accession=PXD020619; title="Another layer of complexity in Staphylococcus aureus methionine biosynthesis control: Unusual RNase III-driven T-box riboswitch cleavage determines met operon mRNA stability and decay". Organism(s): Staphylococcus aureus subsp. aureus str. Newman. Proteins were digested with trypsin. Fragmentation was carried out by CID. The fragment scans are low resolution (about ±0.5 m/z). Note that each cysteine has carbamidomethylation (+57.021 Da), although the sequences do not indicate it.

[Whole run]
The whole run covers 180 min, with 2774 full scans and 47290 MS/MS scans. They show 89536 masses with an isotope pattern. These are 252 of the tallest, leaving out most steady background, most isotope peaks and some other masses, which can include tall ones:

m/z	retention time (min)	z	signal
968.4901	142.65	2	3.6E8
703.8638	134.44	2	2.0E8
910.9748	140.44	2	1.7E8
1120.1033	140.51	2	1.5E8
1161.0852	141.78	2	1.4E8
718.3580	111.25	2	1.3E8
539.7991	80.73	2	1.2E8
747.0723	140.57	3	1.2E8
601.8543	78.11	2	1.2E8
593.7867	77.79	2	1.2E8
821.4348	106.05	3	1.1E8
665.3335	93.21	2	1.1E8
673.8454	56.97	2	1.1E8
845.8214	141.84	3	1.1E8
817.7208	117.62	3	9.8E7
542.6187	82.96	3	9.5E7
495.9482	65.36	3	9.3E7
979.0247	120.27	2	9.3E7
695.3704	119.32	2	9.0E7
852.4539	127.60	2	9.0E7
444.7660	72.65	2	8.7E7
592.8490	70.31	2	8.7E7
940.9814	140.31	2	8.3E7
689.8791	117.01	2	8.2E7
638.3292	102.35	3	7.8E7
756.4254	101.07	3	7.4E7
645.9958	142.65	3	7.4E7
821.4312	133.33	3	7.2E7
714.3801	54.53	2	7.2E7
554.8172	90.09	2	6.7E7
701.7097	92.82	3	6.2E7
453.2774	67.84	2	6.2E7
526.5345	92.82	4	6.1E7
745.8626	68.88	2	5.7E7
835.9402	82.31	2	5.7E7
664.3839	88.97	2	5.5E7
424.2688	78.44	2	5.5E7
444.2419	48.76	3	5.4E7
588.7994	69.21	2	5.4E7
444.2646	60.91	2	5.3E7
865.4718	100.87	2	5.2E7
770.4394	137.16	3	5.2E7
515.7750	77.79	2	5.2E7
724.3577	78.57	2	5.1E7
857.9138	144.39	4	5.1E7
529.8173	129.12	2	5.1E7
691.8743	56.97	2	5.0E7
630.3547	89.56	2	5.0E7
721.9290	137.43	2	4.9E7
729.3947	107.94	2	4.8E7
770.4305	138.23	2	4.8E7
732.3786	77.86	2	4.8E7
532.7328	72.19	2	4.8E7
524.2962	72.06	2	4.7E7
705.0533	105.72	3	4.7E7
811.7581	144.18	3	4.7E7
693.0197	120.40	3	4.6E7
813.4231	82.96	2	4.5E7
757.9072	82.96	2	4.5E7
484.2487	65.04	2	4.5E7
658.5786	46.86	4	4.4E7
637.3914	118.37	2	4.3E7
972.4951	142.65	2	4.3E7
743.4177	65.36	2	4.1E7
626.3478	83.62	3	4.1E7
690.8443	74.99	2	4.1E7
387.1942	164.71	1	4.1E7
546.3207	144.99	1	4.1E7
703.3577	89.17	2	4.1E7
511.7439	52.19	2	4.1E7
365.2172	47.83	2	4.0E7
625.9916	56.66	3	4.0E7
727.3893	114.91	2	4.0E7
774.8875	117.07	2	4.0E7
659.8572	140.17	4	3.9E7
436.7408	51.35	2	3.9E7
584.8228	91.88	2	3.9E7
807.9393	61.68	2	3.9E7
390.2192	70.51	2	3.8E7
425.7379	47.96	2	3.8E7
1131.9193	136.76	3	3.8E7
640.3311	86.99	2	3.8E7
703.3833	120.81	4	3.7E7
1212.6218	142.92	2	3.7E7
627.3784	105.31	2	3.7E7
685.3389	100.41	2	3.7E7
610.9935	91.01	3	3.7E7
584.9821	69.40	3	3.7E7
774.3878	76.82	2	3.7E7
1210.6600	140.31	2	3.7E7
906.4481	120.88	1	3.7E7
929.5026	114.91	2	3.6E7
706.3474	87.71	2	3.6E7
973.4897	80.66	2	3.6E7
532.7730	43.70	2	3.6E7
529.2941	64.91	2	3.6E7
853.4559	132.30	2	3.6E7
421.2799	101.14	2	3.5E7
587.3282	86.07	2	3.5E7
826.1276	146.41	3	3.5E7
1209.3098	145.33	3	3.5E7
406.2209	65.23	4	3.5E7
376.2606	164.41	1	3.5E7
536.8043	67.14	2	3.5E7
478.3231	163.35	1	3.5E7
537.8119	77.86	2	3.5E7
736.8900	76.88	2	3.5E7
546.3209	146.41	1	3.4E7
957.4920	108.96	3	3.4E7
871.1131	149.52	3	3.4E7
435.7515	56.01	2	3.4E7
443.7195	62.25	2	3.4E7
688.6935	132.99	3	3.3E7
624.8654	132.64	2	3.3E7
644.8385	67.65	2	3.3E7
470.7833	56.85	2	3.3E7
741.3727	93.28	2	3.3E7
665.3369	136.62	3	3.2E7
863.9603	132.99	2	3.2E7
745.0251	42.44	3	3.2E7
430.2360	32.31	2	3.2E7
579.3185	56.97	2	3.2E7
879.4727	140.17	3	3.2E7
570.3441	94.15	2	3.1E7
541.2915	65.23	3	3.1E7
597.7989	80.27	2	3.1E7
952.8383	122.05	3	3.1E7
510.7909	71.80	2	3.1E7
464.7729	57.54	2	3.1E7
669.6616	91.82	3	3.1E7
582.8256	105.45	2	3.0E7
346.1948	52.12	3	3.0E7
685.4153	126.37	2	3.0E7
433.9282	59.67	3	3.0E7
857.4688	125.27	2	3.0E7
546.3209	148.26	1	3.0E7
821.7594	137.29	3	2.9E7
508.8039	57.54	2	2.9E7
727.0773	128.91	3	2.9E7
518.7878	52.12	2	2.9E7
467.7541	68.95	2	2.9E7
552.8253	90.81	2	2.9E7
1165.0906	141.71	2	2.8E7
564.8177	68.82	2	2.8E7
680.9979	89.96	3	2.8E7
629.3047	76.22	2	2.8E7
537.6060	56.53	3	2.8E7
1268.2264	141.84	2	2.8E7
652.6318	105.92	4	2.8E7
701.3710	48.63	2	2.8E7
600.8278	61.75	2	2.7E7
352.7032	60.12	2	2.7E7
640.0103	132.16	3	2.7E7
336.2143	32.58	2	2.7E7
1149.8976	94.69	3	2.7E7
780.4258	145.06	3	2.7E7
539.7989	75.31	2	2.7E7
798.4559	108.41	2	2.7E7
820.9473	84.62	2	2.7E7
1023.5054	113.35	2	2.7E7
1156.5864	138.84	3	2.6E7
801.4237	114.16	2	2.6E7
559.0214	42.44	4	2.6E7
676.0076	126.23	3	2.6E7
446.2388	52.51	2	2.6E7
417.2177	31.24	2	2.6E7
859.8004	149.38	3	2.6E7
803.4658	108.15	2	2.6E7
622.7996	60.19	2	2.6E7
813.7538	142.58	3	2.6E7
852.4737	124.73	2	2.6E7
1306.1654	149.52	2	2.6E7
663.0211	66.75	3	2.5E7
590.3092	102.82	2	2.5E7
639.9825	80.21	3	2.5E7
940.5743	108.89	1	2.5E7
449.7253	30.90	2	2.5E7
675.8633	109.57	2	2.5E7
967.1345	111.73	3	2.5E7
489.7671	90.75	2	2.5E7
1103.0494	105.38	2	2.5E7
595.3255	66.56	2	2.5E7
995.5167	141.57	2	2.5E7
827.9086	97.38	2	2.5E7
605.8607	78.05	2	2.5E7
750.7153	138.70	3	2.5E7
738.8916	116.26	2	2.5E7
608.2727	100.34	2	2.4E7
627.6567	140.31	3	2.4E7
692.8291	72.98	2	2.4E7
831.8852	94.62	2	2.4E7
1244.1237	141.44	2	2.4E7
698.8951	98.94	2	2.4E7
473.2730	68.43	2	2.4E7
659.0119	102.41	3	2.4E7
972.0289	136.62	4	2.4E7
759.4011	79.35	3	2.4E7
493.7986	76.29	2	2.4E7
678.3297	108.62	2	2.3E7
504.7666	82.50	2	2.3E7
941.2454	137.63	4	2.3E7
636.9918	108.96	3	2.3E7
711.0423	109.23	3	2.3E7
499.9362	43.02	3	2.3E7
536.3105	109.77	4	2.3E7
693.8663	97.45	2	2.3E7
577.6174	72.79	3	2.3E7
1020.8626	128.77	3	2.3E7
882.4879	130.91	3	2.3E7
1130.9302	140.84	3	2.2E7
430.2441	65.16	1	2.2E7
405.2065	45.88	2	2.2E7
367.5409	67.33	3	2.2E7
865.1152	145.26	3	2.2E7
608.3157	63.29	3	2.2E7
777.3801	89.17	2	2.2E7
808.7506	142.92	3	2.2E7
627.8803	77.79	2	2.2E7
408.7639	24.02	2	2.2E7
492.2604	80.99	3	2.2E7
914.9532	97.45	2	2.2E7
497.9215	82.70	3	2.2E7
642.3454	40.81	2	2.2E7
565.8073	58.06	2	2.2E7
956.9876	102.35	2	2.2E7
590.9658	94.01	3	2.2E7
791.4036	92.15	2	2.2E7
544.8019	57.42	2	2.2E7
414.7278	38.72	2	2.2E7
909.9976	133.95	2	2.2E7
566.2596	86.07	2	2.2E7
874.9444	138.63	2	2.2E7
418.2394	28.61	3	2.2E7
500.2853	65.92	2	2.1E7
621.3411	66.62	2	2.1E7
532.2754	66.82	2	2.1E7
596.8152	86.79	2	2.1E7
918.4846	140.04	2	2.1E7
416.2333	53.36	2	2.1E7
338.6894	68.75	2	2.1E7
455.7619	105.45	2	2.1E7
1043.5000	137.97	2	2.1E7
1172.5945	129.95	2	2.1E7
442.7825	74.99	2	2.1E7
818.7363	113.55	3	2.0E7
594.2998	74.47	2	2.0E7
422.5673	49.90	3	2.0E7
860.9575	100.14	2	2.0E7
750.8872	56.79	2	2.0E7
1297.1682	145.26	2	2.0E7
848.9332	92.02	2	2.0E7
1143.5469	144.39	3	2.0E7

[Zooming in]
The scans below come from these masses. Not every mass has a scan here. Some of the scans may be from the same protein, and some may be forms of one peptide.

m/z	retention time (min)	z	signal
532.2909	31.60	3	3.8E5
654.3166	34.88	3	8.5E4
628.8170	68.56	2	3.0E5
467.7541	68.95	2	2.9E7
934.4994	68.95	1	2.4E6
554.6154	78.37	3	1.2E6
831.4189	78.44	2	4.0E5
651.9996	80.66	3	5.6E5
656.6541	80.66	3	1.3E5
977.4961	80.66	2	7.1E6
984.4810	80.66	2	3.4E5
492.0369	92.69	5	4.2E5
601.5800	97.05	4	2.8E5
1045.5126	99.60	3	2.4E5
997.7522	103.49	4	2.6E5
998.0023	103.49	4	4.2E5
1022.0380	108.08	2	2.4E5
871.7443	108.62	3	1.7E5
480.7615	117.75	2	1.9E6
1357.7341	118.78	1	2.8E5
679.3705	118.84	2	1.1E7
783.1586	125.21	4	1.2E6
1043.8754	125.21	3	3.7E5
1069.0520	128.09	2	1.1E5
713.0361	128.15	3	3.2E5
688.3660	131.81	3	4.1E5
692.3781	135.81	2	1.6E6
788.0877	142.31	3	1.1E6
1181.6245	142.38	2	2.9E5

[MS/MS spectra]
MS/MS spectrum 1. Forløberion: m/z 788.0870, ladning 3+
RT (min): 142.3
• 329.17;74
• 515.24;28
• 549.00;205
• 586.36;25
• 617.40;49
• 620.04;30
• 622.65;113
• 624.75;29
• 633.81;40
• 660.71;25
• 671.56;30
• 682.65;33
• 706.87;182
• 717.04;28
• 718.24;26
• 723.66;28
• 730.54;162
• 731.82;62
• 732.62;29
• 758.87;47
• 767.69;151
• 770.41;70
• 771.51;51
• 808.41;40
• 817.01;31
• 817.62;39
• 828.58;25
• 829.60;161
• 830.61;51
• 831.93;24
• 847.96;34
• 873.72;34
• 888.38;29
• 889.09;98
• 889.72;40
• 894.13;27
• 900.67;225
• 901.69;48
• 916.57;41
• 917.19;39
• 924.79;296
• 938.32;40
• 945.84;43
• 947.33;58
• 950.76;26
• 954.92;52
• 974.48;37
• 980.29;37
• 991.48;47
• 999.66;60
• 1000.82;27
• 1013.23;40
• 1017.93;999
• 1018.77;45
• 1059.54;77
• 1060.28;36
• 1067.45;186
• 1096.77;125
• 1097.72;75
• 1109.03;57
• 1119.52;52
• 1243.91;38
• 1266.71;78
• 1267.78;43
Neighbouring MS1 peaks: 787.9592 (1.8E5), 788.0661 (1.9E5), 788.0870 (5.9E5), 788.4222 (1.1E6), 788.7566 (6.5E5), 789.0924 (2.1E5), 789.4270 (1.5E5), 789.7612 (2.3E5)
Fragment ions: y5 (617.40); y6 (730.54); y7 (829.60); y8 (900.67); y9 (999.66); y10 (1096.77); y10^2 (549.00); y11 (1243.91); y11^2 (622.65); y15^2 (889.09); y16^2 (924.79); y17^2 (1017.93); y18^2 (1067.45); b3 (329.17); b4 (515.24); b5 (586.36); b7 (828.58); b8 (991.48); b9 (1119.52); b10 (1266.71); b13^2 (767.69); b14^2 (817.01); b15^2 (873.72); b8-17 (974.48); y7 iso1 (830.61); y8 iso1 (901.69); y9 iso1 (1000.82); y10 iso1 (1097.72); b10 iso1 (1267.78)
Leading candidate: NDVWANQYKFPVAVIEEVLK
Certainty: 0.99
Next best: none close

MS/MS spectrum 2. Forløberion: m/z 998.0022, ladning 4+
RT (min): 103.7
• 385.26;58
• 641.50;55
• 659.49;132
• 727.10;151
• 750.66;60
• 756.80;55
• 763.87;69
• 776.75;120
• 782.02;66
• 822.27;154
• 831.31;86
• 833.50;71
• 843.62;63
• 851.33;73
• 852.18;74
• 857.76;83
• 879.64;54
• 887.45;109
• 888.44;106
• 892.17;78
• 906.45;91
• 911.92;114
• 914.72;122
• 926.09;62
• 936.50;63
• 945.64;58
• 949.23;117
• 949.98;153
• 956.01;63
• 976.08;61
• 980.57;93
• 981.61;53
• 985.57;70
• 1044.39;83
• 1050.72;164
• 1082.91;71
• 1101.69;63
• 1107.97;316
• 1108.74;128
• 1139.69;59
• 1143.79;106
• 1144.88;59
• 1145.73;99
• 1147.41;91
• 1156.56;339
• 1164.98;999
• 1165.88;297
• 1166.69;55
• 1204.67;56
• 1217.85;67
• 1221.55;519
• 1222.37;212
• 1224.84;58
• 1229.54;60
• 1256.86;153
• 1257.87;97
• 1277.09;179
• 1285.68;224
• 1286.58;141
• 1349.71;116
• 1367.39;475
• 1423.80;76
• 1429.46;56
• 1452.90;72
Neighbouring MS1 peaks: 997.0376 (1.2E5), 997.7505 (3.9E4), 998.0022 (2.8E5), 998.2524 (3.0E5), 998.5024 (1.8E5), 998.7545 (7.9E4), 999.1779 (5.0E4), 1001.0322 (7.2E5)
Fragment ions: y6 (659.49); y8 (887.45); y13 (1452.90); y13^2 (727.10); y14^2 (776.75); y16^2 (914.72); y19^2 (1050.72); y20^2 (1107.97); y21^2 (1164.98); y22^2 (1221.55); y23^2 (1285.68); y23^3 (857.76); y24^2 (1367.39); y24^3 (911.92); y25^2 (1423.80); y30^3 (1082.91); b9 (843.62); b13 (1143.79); b14 (1256.86); b17^2 (831.31); b19^2 (945.64); y6-18 (641.50); b13 iso1 (1144.88); b14 iso1 (1257.87)
Leading candidate: SSKPSEAGVGSGVIYQINN[+0.9840]NSAYIVTNNHVIDGANEIR
Certainty: 0.35
Next best: SSKPSEAGVGSGVIYQIN[+0.9840]NNSAYIVTNNHVIDGANEIR (prob. 0.30); SSKPSEAGVGSGVIYQINNN[+0.9840]SAYIVTNNHVIDGANEIR (prob. 0.10); SSKPSEAGVGSGVIYQINNNSAYIVTNN[+0.9840]HVIDGANEIR (prob. 0.05)
Same sequence; the site is what is uncertain.

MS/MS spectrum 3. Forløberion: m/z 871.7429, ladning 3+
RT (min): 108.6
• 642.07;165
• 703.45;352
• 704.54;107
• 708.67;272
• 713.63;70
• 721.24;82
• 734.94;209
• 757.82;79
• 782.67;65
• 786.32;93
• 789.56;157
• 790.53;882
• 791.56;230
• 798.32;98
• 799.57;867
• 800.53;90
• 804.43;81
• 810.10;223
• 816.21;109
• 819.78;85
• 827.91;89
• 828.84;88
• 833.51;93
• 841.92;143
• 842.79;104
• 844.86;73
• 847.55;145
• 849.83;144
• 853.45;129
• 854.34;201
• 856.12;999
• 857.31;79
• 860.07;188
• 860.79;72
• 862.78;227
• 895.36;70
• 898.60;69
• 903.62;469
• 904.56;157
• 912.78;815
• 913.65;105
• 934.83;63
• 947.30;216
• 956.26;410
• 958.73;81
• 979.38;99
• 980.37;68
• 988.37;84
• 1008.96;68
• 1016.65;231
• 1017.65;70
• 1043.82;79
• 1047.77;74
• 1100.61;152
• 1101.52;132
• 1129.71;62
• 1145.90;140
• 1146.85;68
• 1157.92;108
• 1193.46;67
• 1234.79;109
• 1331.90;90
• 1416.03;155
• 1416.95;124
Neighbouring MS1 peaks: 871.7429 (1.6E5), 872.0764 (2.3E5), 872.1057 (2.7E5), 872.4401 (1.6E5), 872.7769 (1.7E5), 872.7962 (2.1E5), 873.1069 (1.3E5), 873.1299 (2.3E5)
Fragment ions: y6 (703.45); y7 (790.53); y8 (903.62); y9 (1016.65); y11 (1331.90); y19^3 (757.82); y21^2 (1193.46); b12^2 (642.07); b13^2 (734.94); b14^2 (799.57); b15^2 (856.12); b16^2 (912.78); b17^2 (956.26); b17-18^2 (947.30); y6 iso1 (704.54); y7 iso1 (791.56); y8 iso1 (904.56); y9 iso1 (1017.65)
Leading candidate: NNGGGHFNHSLFWEILSPNSEEK
Certainty: 0.90
Next best: none close

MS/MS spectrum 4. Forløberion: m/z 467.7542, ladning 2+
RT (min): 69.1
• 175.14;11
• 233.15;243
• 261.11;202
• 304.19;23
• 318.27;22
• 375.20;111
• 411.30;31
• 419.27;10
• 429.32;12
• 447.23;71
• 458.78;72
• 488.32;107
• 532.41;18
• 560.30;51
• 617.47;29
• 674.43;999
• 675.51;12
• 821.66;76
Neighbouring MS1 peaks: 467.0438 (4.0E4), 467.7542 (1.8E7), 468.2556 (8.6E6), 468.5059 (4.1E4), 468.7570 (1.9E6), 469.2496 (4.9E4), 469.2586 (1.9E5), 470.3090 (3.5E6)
Fragment ions: y1 (175.14); y2 (304.19); y3 (375.20); y4 (488.32); y5 (617.47); y6 (674.43); y7^2 (411.30); b2 (261.11); b3 (318.27); b4 (447.23); b5 (560.30); b4-18 (429.32); a2 (233.15); prec-18^2 (458.78); y6 iso1 (675.51)
Leading candidate: LFGEIAER
Certainty: 0.99
Next best: none close

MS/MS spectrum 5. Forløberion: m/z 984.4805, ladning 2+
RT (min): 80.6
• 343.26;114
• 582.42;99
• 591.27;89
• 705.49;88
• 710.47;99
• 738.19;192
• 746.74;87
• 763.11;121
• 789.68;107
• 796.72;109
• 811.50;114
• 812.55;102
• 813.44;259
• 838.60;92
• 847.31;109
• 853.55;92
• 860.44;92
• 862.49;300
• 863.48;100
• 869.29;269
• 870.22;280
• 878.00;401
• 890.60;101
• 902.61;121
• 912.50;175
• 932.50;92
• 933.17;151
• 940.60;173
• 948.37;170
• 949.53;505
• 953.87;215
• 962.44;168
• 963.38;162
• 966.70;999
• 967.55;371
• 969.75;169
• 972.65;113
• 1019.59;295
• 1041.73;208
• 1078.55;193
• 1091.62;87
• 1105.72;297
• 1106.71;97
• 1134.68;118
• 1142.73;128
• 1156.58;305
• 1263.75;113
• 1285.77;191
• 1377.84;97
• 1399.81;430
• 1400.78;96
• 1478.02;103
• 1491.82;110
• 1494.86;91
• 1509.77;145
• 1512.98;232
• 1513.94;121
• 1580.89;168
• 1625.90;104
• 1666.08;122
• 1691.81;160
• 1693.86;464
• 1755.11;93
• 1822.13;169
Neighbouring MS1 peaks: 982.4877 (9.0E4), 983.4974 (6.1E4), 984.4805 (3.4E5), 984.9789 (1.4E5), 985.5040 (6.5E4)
Fragment ions: y7 (789.68); y8 (890.60); y9 (1019.59); y10 (1156.58); y11 (1285.77); y12 (1399.81); y13 (1512.98); y14 (1625.90); y14^2 (813.44); y15 (1755.11); y15^2 (878.00); b3 (343.26); b8 (949.53); b9 (1078.55); b13 (1509.77); b14 (1580.89); b15 (1693.86); b16 (1822.13); y13-18 (1494.86); b8-17 (932.50); b11-17 (1263.75); b13-18 (1491.82); y12 iso1 (1400.78); y13 iso1 (1513.94)
Leading candidate: NVEILNEDETTQTALQK with a sodium ion in place of a proton (+21.982 Da); the site is not settled
Certainty: 0.90
Next best: none close

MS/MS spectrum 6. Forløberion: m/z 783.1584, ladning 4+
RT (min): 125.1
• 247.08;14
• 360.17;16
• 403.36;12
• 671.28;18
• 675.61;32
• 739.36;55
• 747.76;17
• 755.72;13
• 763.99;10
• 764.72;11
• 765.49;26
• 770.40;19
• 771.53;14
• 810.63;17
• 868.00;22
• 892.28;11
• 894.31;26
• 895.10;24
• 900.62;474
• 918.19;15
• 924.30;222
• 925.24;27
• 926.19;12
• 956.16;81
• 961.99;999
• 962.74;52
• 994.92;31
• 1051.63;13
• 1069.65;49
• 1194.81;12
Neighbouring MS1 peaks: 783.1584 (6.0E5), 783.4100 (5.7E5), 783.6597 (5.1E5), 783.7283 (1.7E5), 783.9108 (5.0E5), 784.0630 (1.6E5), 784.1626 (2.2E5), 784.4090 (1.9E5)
Fragment ions: y15^2 (868.00); y19^2 (1069.65); y24^3 (900.62); y25^3 (924.30); y26^3 (961.99); y27^3 (994.92); y26-18^3 or y26-17^3 (956.16)
Leading candidate: FVLAPLTHISSNDDGTISDVELPYIEKR
Certainty: 0.90
Next best: none close

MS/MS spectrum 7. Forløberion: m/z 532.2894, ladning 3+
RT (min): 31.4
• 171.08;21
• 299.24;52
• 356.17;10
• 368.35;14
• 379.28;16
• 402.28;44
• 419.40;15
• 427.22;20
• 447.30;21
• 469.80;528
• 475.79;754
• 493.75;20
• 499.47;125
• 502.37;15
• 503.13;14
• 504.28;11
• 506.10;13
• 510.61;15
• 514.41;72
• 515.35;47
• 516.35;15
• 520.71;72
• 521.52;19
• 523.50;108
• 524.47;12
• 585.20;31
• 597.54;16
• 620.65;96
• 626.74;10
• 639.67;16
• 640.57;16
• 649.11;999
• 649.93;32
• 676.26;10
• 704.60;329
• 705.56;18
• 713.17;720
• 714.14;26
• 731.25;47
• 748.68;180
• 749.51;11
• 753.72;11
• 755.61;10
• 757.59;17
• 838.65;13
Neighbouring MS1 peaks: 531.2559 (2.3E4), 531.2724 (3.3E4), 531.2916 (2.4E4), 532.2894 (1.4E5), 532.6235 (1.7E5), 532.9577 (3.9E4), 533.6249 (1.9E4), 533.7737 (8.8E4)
Fragment ions: y4 (402.28); y11^2 (520.71); y13^2 (620.65); y14^2 (649.11); y15^2 (713.17); y15^3 (475.79); y16^2 (748.68); y16^3 (499.47); b2 (171.08); b3 (299.24); b5 (427.22)
Leading candidate: VAQGAKPGEGGQLPGTK
Certainty: 0.99
Next best: none close

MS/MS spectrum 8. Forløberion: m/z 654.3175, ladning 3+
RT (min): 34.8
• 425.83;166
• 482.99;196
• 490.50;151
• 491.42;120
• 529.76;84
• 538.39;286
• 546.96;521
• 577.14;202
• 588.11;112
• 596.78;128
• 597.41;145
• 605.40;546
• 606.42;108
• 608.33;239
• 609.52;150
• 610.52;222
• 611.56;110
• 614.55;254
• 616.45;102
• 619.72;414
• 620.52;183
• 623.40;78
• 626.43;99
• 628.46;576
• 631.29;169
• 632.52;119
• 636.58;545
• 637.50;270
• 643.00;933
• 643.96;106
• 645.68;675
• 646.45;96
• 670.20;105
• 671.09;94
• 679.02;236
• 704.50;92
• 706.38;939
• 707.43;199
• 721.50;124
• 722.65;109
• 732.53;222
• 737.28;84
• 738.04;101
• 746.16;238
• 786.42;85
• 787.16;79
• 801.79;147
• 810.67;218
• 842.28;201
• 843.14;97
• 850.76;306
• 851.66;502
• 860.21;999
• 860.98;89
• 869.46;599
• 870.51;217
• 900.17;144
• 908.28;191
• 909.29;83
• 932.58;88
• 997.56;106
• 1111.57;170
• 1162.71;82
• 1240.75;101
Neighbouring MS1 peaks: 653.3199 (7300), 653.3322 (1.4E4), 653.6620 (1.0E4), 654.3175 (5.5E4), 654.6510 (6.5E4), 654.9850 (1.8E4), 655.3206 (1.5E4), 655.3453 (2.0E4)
Fragment ions: y5 (605.40); y6 (706.38); y7 (869.46); y8 (997.56); y9 (1111.57); y12^2 (746.16); y13^2 (810.67); y14^2 (860.21); b5 (608.33); b6 (721.50); b7^2 (425.83); b8^2 (482.99); b9^2 (546.96); b10^2 (628.46); b11^2 (679.02); b13^2 (786.42); b14^2 (850.76); b15^2 (908.28); y5 iso1 (606.42); y6 iso1 (707.43); y7 iso1 (870.51)
Leading candidate: NKVEHIENQYTSQENK
Certainty: 0.99
Next best: none close

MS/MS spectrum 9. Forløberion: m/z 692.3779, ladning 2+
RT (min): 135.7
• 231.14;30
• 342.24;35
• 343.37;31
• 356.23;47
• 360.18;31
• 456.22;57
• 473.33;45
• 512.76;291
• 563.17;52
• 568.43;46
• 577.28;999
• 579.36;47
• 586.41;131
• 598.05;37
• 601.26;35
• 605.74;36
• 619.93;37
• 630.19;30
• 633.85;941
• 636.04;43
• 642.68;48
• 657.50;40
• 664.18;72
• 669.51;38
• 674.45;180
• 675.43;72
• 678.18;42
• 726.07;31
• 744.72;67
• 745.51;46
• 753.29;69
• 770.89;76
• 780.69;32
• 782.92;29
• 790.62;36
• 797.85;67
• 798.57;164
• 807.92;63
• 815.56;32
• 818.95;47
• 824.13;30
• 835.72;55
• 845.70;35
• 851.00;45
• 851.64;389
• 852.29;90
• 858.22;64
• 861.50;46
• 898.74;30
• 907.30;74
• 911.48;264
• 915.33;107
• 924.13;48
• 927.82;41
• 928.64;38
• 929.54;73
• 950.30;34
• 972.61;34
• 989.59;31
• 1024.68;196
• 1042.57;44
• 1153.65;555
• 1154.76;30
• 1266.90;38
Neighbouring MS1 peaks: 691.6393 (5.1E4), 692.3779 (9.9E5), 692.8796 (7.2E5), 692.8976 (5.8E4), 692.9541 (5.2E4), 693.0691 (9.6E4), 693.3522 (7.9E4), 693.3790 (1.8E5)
Fragment ions: y2 (231.14); y3 (360.18); y4 (473.33); y5 (586.41); y9 (972.61); b8 (798.57); b9 (911.48); b10 (1024.68); b10^2 (512.76); b11 (1153.65); b11^2 (577.28); b12^2 (633.85); y3-18 (342.24); y5-18 (568.43); b11 iso1 (1154.76)
Leading candidate: [+26.0157]-RGDGAESVIIELV
Certainty: 0.70
Next best: none close

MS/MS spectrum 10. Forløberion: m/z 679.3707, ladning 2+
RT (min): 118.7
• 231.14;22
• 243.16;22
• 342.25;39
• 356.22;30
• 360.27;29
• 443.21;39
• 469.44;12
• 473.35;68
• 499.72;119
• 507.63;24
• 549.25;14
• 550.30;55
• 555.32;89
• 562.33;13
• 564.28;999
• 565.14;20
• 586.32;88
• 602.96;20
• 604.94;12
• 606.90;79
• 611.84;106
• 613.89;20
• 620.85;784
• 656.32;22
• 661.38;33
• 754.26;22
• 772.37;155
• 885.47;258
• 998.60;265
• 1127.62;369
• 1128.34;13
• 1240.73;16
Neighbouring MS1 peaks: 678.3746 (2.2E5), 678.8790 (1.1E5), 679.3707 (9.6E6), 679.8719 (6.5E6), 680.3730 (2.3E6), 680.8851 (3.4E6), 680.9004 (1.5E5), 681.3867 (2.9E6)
Fragment ions: y2 (231.14); y3 (360.27); y4 (473.35); b8 (772.37); b9 (885.47); b9^2 (443.21); b10 (998.60); b10^2 (499.72); b11 (1127.62); b11^2 (564.28); b12 (1240.73); b12^2 (620.85); y3-18 (342.25); b7-17 (656.32); b8-18 (754.26); b11-18^2 (555.32); b12-18^2 (611.84); b6 or y5 (586.32)
Leading candidate: RGDGAESVIIELV
Certainty: 0.99
Next best: none close

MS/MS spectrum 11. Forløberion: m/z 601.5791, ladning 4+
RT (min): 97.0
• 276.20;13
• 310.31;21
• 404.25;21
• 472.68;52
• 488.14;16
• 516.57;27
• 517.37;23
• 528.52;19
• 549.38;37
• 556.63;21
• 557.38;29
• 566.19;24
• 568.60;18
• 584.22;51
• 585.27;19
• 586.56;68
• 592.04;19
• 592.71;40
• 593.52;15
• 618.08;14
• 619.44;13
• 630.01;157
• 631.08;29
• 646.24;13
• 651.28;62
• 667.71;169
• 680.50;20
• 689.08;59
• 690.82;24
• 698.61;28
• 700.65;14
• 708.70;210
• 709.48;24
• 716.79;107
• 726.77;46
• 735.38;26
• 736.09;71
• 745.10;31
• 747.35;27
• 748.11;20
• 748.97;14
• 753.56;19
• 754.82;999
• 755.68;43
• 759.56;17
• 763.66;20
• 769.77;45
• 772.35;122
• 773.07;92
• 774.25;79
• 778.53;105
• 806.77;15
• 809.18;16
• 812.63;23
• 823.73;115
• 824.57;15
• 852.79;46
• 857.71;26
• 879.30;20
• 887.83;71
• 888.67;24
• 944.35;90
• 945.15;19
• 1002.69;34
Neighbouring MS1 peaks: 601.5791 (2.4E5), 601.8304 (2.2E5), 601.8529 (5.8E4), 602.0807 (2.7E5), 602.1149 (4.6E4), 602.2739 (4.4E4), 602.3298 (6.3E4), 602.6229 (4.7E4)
Fragment ions: y13^2 (708.70); y15^2 (823.73); y17^3 (630.01); y18^3 (667.71); y19^3 (716.79); y21^3 (754.82); y22^3 (778.53); b5 (404.25); y22-18^3 (772.35); y17^2 or b19^2 (944.35)
Leading candidate: AAGGFIIQVMPGAKDETISKLEK
Certainty: 0.99
Next best: none close

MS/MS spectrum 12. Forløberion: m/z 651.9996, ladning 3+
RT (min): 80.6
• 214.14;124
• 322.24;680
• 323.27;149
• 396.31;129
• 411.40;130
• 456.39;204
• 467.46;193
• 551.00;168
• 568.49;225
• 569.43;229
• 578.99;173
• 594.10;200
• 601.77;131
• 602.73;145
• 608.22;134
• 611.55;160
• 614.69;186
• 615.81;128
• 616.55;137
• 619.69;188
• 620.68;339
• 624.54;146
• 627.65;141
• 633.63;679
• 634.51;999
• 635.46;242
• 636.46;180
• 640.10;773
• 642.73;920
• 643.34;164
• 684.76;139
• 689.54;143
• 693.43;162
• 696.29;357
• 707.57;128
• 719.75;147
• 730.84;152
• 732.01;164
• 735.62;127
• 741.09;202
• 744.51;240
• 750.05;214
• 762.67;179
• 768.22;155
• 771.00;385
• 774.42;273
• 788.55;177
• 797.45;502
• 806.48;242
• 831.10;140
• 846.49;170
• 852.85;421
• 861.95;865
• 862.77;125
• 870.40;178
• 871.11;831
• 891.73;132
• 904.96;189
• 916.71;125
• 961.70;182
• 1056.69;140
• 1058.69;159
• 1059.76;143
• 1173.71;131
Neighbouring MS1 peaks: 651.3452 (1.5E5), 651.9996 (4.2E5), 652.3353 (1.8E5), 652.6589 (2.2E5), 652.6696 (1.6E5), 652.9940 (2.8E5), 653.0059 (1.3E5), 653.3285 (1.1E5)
Fragment ions: y3 (396.31); y4 (467.46); y5 (568.49); y7 (797.45); y12^2 (693.43); y13^2 (750.05); y14^2 (806.48); y15^2 (871.11); b2 (214.14); b4 (456.39); b5 (569.43); b9 (1056.69); b13^2 (744.51); b13-18^2 (735.62); b14-18^2 (771.00); b16-18^2 (891.73)
Leading candidate: NVEILNEDETTQTALQK[+8.0142]
Certainty: 0.99
Next best: none close

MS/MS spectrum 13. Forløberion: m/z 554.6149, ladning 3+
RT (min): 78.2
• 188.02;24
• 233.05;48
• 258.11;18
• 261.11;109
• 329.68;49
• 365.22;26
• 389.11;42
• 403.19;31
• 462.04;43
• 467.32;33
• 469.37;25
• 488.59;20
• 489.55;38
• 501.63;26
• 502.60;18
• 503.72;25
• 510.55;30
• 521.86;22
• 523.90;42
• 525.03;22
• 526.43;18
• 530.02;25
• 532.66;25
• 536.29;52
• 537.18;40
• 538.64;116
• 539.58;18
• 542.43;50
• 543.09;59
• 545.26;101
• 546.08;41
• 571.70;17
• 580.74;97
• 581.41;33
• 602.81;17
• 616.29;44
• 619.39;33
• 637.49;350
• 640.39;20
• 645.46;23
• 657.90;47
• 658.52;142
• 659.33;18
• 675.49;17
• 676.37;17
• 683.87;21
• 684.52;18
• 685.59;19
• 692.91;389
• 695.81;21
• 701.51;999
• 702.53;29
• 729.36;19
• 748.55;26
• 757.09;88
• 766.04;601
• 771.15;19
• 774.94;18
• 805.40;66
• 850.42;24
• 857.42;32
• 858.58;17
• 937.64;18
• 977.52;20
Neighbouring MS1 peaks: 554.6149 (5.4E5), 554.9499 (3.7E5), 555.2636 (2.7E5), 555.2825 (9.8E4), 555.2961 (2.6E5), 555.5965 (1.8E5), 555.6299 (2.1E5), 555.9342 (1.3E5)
Fragment ions: y6 (658.52); y6^2 (329.68); y7 (805.40); y7^2 (403.19); y8^2 (467.32); y9^2 (523.90); y10^2 (580.74); y12^2 (701.51); y13^2 (766.04); b2 (261.11); b3 (389.11); b5 (616.29); b6 (729.36); b7 (857.42); y13-18^2 (757.09); a2 (233.05); y11^2 or b11^2 (637.49); y6 iso1 (659.33); b7 iso1 (858.58)
Leading candidate: MEQINIQFPDGNKK
Certainty: 0.99
Next best: none close

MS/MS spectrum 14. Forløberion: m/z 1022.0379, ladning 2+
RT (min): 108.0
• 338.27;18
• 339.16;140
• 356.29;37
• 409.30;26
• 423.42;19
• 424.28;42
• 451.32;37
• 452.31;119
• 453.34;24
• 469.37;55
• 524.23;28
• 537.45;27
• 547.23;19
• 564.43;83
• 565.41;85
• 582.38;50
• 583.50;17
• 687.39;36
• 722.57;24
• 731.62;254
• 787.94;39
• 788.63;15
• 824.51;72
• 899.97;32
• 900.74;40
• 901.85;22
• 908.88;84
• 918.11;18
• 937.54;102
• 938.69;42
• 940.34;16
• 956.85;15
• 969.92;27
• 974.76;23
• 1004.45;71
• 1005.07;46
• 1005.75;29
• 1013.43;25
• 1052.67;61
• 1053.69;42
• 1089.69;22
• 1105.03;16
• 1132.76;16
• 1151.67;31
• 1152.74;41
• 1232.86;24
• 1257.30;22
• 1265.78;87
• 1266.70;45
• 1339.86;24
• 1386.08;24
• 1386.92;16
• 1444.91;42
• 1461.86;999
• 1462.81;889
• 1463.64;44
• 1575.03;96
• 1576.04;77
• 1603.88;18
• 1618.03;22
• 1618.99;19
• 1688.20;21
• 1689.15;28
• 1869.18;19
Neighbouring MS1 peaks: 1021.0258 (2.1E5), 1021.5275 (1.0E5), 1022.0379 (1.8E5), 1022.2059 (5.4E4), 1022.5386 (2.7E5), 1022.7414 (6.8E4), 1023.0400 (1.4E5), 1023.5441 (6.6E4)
Fragment ions: y3 (409.30); y4 (524.23); y5 (687.39); y6 (824.51); y7 (937.54); y8 (1052.67); y9 (1151.67); y10 (1265.78); y12 (1461.86); y12^2 (731.62); y13 (1575.03); y13^2 (787.94); y15^2 (908.88); b3 (356.29); b4 (469.37); b5 (582.38); y12-17 (1444.91); y12-18^2 (722.57); b3-18 (338.27); b3-17 (339.16); b4-18 (451.32); b4-17 (452.31); b5-18 (564.43); b5-17 (565.41); b9-17 (974.76); b10-17 (1089.69); b12-17 (1339.86); b14-17 (1618.03); b4-17 iso1 (453.34); b5 iso1 (583.50); y7 iso1 (938.69); y8 iso1 (1053.69); y10 iso1 (1266.70); y12 iso1 (1462.81); y13 iso1 (1576.04); b14-17 iso1 (1618.99)
Leading candidate: QVQIIPVNVDLHYDYAR
Certainty: 0.99
Next best: none close

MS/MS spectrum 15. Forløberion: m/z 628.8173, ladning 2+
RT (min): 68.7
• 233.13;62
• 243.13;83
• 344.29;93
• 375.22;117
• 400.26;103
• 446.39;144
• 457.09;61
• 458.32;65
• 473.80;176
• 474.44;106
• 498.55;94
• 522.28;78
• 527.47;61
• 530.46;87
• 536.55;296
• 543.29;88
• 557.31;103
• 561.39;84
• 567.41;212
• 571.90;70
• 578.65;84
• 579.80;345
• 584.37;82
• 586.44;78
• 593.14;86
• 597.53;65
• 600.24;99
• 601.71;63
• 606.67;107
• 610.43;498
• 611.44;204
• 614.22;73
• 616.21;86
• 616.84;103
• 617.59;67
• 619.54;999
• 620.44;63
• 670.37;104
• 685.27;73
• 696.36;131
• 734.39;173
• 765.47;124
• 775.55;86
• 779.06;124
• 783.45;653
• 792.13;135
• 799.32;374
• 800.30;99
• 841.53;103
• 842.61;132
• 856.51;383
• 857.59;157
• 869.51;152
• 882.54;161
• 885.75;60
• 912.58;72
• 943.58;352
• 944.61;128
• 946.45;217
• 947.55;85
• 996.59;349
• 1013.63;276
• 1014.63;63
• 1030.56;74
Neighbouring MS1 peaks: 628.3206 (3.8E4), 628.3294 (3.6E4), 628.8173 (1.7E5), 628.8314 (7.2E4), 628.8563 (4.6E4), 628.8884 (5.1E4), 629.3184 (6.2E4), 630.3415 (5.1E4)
Fragment ions: y5 (567.41); y6 (696.36); y7 (783.45); y8 (882.54); y9 (996.59); b3 (375.22); b4 (474.44); b5 (561.39); y7-18 (765.47); b5-18 (543.29); a2 (233.13); a4 (446.39); prec-18^2 (619.54)
Leading candidate: FLNVSEGTAYR
Certainty: 0.99
Next best: none close

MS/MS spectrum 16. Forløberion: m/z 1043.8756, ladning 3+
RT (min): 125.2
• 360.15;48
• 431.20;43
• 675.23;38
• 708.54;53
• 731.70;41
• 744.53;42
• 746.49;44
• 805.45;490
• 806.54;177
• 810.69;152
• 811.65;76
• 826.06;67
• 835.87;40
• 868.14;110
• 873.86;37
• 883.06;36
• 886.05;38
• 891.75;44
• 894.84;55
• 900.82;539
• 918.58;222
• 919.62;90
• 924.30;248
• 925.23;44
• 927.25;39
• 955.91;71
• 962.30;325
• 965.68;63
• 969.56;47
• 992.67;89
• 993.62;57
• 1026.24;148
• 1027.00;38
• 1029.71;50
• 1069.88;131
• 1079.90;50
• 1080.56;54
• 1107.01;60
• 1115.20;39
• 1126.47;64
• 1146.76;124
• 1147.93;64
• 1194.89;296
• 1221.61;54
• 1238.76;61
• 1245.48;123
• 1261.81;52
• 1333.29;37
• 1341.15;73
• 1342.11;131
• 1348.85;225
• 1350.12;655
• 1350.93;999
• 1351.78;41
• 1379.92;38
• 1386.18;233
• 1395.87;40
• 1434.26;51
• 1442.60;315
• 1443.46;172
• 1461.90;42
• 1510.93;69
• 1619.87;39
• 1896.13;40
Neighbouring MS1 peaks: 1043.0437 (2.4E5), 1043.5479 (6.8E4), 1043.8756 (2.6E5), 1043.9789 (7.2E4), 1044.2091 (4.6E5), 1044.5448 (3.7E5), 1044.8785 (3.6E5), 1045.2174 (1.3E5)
The same neutral mass as scan 6, at another charge and at about the same time. Shared peaks include that scan's y15^2, y19^2, y24^3, y25^3 and y26^3.
Fragment ions: y5 (708.54); y6 (805.45); y7 (918.58); y9 (1146.76); y10 (1261.81); y11 (1348.85); y12 (1461.90); y12^2 (731.70); y14 (1619.87); y14^2 (810.69); y15^2 (868.14); y18^2 (1026.24); y19^2 (1069.88); y21^2 (1194.89); y22^2 (1245.48); y24^3 (900.82); y25^2 (1386.18); y25^3 (924.30); y26^2 (1442.60); y26^3 (962.30); b3 (360.15); b4 (431.20); b13 (1395.87); b14 (1510.93); b17^2 (891.75); y8-18 (1029.71); b16-18^2 (826.06); b9 or b19^2 (992.67); y24^2 or b25^2 (1350.12); y6 iso1 (806.54); y7 iso1 (919.62); y9 iso1 (1147.93)
Leading candidate: FVLAPLTHISSNDDGTISDVELPYIEKR
Certainty: 0.99
Next best: none close

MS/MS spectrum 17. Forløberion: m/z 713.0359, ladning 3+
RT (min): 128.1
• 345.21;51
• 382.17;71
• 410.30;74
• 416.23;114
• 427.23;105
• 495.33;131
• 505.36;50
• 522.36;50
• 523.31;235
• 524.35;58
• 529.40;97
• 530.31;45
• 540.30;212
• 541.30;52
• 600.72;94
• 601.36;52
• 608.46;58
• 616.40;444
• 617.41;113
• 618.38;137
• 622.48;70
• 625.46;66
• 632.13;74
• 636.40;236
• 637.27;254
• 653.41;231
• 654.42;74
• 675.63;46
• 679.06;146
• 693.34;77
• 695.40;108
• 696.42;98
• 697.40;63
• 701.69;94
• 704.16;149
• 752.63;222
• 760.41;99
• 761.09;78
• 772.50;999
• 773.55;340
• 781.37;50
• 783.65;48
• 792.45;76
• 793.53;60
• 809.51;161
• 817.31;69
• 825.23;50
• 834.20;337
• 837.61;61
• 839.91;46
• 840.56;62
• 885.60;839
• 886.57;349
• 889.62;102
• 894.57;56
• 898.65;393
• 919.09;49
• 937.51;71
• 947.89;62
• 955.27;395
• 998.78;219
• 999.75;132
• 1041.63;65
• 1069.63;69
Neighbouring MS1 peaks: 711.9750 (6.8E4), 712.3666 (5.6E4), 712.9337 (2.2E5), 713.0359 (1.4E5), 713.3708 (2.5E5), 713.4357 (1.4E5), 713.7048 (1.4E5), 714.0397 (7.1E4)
Fragment ions: y4 (505.36); y5 (618.38); y11^2 (600.72); y12^2 (679.06); y13^2 (752.63); y14^2 (834.20); y15^2 (898.65); y16^2 (955.27); y16^3 (637.27); b6 (781.37); b7 (937.51); b13^2 (760.41); y15-18^2 (889.62); b5-18 (616.40); b5-18 iso1 (617.41)
Leading candidate: DIIEYFRPGDTLVLNDTR
Certainty: 0.99
Next best: none close

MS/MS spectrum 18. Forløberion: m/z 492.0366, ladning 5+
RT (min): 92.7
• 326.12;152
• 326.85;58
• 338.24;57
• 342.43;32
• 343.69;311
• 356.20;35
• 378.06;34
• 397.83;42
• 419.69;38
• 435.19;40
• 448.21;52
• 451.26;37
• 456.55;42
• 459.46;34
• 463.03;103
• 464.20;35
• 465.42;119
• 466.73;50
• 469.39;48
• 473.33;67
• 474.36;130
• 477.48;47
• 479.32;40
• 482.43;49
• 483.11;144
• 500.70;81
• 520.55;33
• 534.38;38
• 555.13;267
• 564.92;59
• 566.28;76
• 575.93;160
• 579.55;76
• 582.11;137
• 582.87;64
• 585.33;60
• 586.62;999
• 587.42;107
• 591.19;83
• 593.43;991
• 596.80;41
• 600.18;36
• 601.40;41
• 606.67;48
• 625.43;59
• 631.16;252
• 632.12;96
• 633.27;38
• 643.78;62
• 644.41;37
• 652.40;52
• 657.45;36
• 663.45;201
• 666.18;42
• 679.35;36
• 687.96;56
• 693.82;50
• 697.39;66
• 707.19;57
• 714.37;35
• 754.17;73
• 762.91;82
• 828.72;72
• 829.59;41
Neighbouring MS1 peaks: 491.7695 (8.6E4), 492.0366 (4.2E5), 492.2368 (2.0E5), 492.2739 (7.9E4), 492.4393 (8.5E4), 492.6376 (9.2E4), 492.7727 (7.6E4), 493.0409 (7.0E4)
Fragment ions: y4 (448.21); y5 (585.33); y6^2 (343.69); y10^2 (575.93); y12^3 (463.03); y13^3 (500.70); y14^3 (555.13); y15^3 (593.43); y16^3 (631.16); y17^3 (663.45); b3 (338.24); b5 (566.28); b6 (679.35); b12^3 (465.42); b13^2 (762.91); b15^3 (591.19)
Leading candidate: ISHMPIDYIHVSMMDTHATTR
Certainty: 0.99
Next best: none close

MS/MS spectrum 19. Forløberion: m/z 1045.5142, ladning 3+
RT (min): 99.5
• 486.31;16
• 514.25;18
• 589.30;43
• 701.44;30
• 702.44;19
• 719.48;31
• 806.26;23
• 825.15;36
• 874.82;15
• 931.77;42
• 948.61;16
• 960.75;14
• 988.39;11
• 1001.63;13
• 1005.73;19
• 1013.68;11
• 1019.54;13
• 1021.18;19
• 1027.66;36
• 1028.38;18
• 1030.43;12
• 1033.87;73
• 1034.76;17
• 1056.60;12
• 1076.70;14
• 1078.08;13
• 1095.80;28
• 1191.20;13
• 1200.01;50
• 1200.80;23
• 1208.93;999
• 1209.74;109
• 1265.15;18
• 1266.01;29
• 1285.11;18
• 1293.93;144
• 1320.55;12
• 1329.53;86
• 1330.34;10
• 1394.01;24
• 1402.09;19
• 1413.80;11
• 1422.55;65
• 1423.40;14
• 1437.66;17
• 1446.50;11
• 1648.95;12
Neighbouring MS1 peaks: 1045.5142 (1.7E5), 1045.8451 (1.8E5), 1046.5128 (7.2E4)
Fragment ions: y16^2 (825.15); y18^2 (931.77); y21^2 (1095.80); y23^2 (1208.93); y23^3 (806.26); y27^2 (1394.01); y28^2 (1422.55); b7 (719.48); b6-17 (589.30); b7-18 (701.44); y25^2 or b25^2 (1293.93); y26^2 or b26^2 (1329.53)
Leading candidate: QYGEAGLPENTINVYTNGHAGQSLAAYAPK
Certainty: 0.99
Next best: none close

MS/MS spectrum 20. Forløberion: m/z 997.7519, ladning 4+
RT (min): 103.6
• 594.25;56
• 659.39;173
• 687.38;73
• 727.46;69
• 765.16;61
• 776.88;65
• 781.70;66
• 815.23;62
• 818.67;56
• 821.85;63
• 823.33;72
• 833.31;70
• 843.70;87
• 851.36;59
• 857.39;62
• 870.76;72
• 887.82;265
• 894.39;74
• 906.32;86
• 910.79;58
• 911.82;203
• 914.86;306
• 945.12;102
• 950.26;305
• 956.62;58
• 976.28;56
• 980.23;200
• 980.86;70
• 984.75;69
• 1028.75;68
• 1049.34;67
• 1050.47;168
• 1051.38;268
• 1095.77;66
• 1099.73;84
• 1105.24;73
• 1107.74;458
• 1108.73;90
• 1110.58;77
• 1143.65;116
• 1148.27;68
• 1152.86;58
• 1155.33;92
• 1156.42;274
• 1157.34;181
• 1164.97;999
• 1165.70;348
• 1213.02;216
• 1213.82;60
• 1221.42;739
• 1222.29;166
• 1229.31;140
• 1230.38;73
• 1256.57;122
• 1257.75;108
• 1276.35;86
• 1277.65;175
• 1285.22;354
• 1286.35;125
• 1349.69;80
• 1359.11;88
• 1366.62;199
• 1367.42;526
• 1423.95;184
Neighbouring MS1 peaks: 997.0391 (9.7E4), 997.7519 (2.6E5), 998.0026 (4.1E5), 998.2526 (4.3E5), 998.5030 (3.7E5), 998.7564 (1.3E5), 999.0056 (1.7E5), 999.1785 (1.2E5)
Fragment ions: y6 (659.39); y16^2 (914.86); y17^2 (950.26); y19^2 (1050.47); y20^2 (1107.74); y21^2 (1164.97); y22^2 (1221.42); y23^2 (1285.22); y24^2 (1366.62); y24^3 (911.82); b7 (687.38); b9 (843.70); b13 (1143.65); b14 (1256.57); b19^2 (945.12); y23-18^2 (1276.35); b14 iso1 (1257.75)
Leading candidate: SSKPSEAGVGSGVIYQINNNSAYIVTNNHVIDGANEIR
Certainty: 0.90
Next best: none close

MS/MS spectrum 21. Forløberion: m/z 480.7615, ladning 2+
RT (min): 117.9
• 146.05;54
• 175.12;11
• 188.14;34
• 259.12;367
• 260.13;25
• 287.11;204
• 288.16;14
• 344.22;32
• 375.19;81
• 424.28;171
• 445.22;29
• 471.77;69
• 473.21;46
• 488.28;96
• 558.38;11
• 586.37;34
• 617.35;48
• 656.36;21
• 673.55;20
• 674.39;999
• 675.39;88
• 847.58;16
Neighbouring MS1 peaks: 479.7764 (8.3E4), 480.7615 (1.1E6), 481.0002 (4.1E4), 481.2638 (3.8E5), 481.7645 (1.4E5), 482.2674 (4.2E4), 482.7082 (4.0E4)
Fragment ions: none made
Leading candidate: none found

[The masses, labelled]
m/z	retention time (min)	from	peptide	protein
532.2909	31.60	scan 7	VAQGAKPGEGGQLPGTK	gltB
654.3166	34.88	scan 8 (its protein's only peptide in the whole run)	NKVEHIENQYTSQENK	divIC (rests on one peptide)
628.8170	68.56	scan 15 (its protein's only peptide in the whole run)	FLNVSEGTAYR	CBS domain DNA-binding protein (A0A0H3KH07) (rests on one peptide)
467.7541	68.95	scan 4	LFGEIAER	rplQ
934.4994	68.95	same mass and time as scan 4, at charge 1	LFGEIAER	rplQ
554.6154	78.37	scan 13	MEQINIQFPDGNKK	thrS
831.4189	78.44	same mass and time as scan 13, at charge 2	MEQINIQFPDGNKK	thrS
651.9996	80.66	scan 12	NVEILNEDETTQTALQK[+8.0142]	rplQ
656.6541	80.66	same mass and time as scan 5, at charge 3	NVEILNEDETTQTALQK with a sodium ion in place of a proton (+21.982 Da) (unlocalised)	rplQ
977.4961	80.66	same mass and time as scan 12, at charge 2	NVEILNEDETTQTALQK[+8.0142]	rplQ
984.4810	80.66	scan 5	NVEILNEDETTQTALQK plus a sodium ion in place of a proton (+21.982 Da), site not determined	rplQ
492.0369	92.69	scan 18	ISHMPIDYIHVSMMDTHATTR	NADH-dependent flavin oxidoreductase (A0A0H3KBS1)
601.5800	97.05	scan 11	AAGGFIIQVMPGAKDETISKLEK	hslO
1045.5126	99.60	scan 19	QYGEAGLPENTINVYTNGHAGQSLAAYAPK	gltB
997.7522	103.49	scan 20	SSKPSEAGVGSGVIYQINNNSAYIVTNNHVIDGANEIR	Serine protease HtrA-like (A0A0H3K902)
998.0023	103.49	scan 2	SSKPSEAGVGSGVIYQINN[+0.9840]NSAYIVTNNHVIDGANEIR (only a guess)	Serine protease HtrA-like (A0A0H3K902), if the peptide is right
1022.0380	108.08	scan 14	QVQIIPVNVDLHYDYAR	thrS
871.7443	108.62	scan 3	NNGGGHFNHSLFWEILSPNSEEK	sodM
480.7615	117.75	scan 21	unlabelled	-
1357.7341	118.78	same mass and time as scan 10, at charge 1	RGDGAESVIIELV	rplQ
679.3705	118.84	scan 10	RGDGAESVIIELV	rplQ
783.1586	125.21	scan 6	FVLAPLTHISSNDDGTISDVELPYIEKR	NADH-dependent flavin oxidoreductase (A0A0H3KBS1)
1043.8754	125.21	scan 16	FVLAPLTHISSNDDGTISDVELPYIEKR	NADH-dependent flavin oxidoreductase (A0A0H3KBS1)
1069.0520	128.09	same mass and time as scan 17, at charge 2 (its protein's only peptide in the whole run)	DIIEYFRPGDTLVLNDTR	queA (rests on one peptide)
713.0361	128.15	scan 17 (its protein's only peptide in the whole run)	DIIEYFRPGDTLVLNDTR	queA (rests on one peptide)
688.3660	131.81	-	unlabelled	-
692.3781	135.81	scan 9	[+26.0157]-RGDGAESVIIELV (uncertain)	rplQ, if the peptide is right
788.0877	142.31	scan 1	NDVWANQYKFPVAVIEEVLK	NADH-dependent flavin oxidoreductase (A0A0H3KBS1)
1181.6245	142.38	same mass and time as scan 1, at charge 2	NDVWANQYKFPVAVIEEVLK	NADH-dependent flavin oxidoreductase (A0A0H3KBS1)

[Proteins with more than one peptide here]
- Scans 1, 6, 16 and 18: 3 peptides of NADH-dependent flavin oxidoreductase (NWMN_0826, A0A0H3KBS1). These scans cover residues 24-51, 193-212 and 250-270 of its 375 residues.
- Scans 4, 5, 10 and 12: 3 peptides of Large ribosomal subunit protein bL17 (rplQ, A6QJ65). These scans cover residues 68-92 and 110-122 of its 122 residues. Scan 9 may belong here too.
- Scans 7 and 19: 2 peptides of Glutamate synthase, large subunit (gltB, A0A0H3KEH4). These scans cover residues 929-945 and 1250-1279 of its 1499 residues.
- Scans 13 and 14: 2 peptides of Threonine--tRNA ligase (thrS, A6QHL6). These scans cover residues 1-14 and 547-563 of its 645 residues.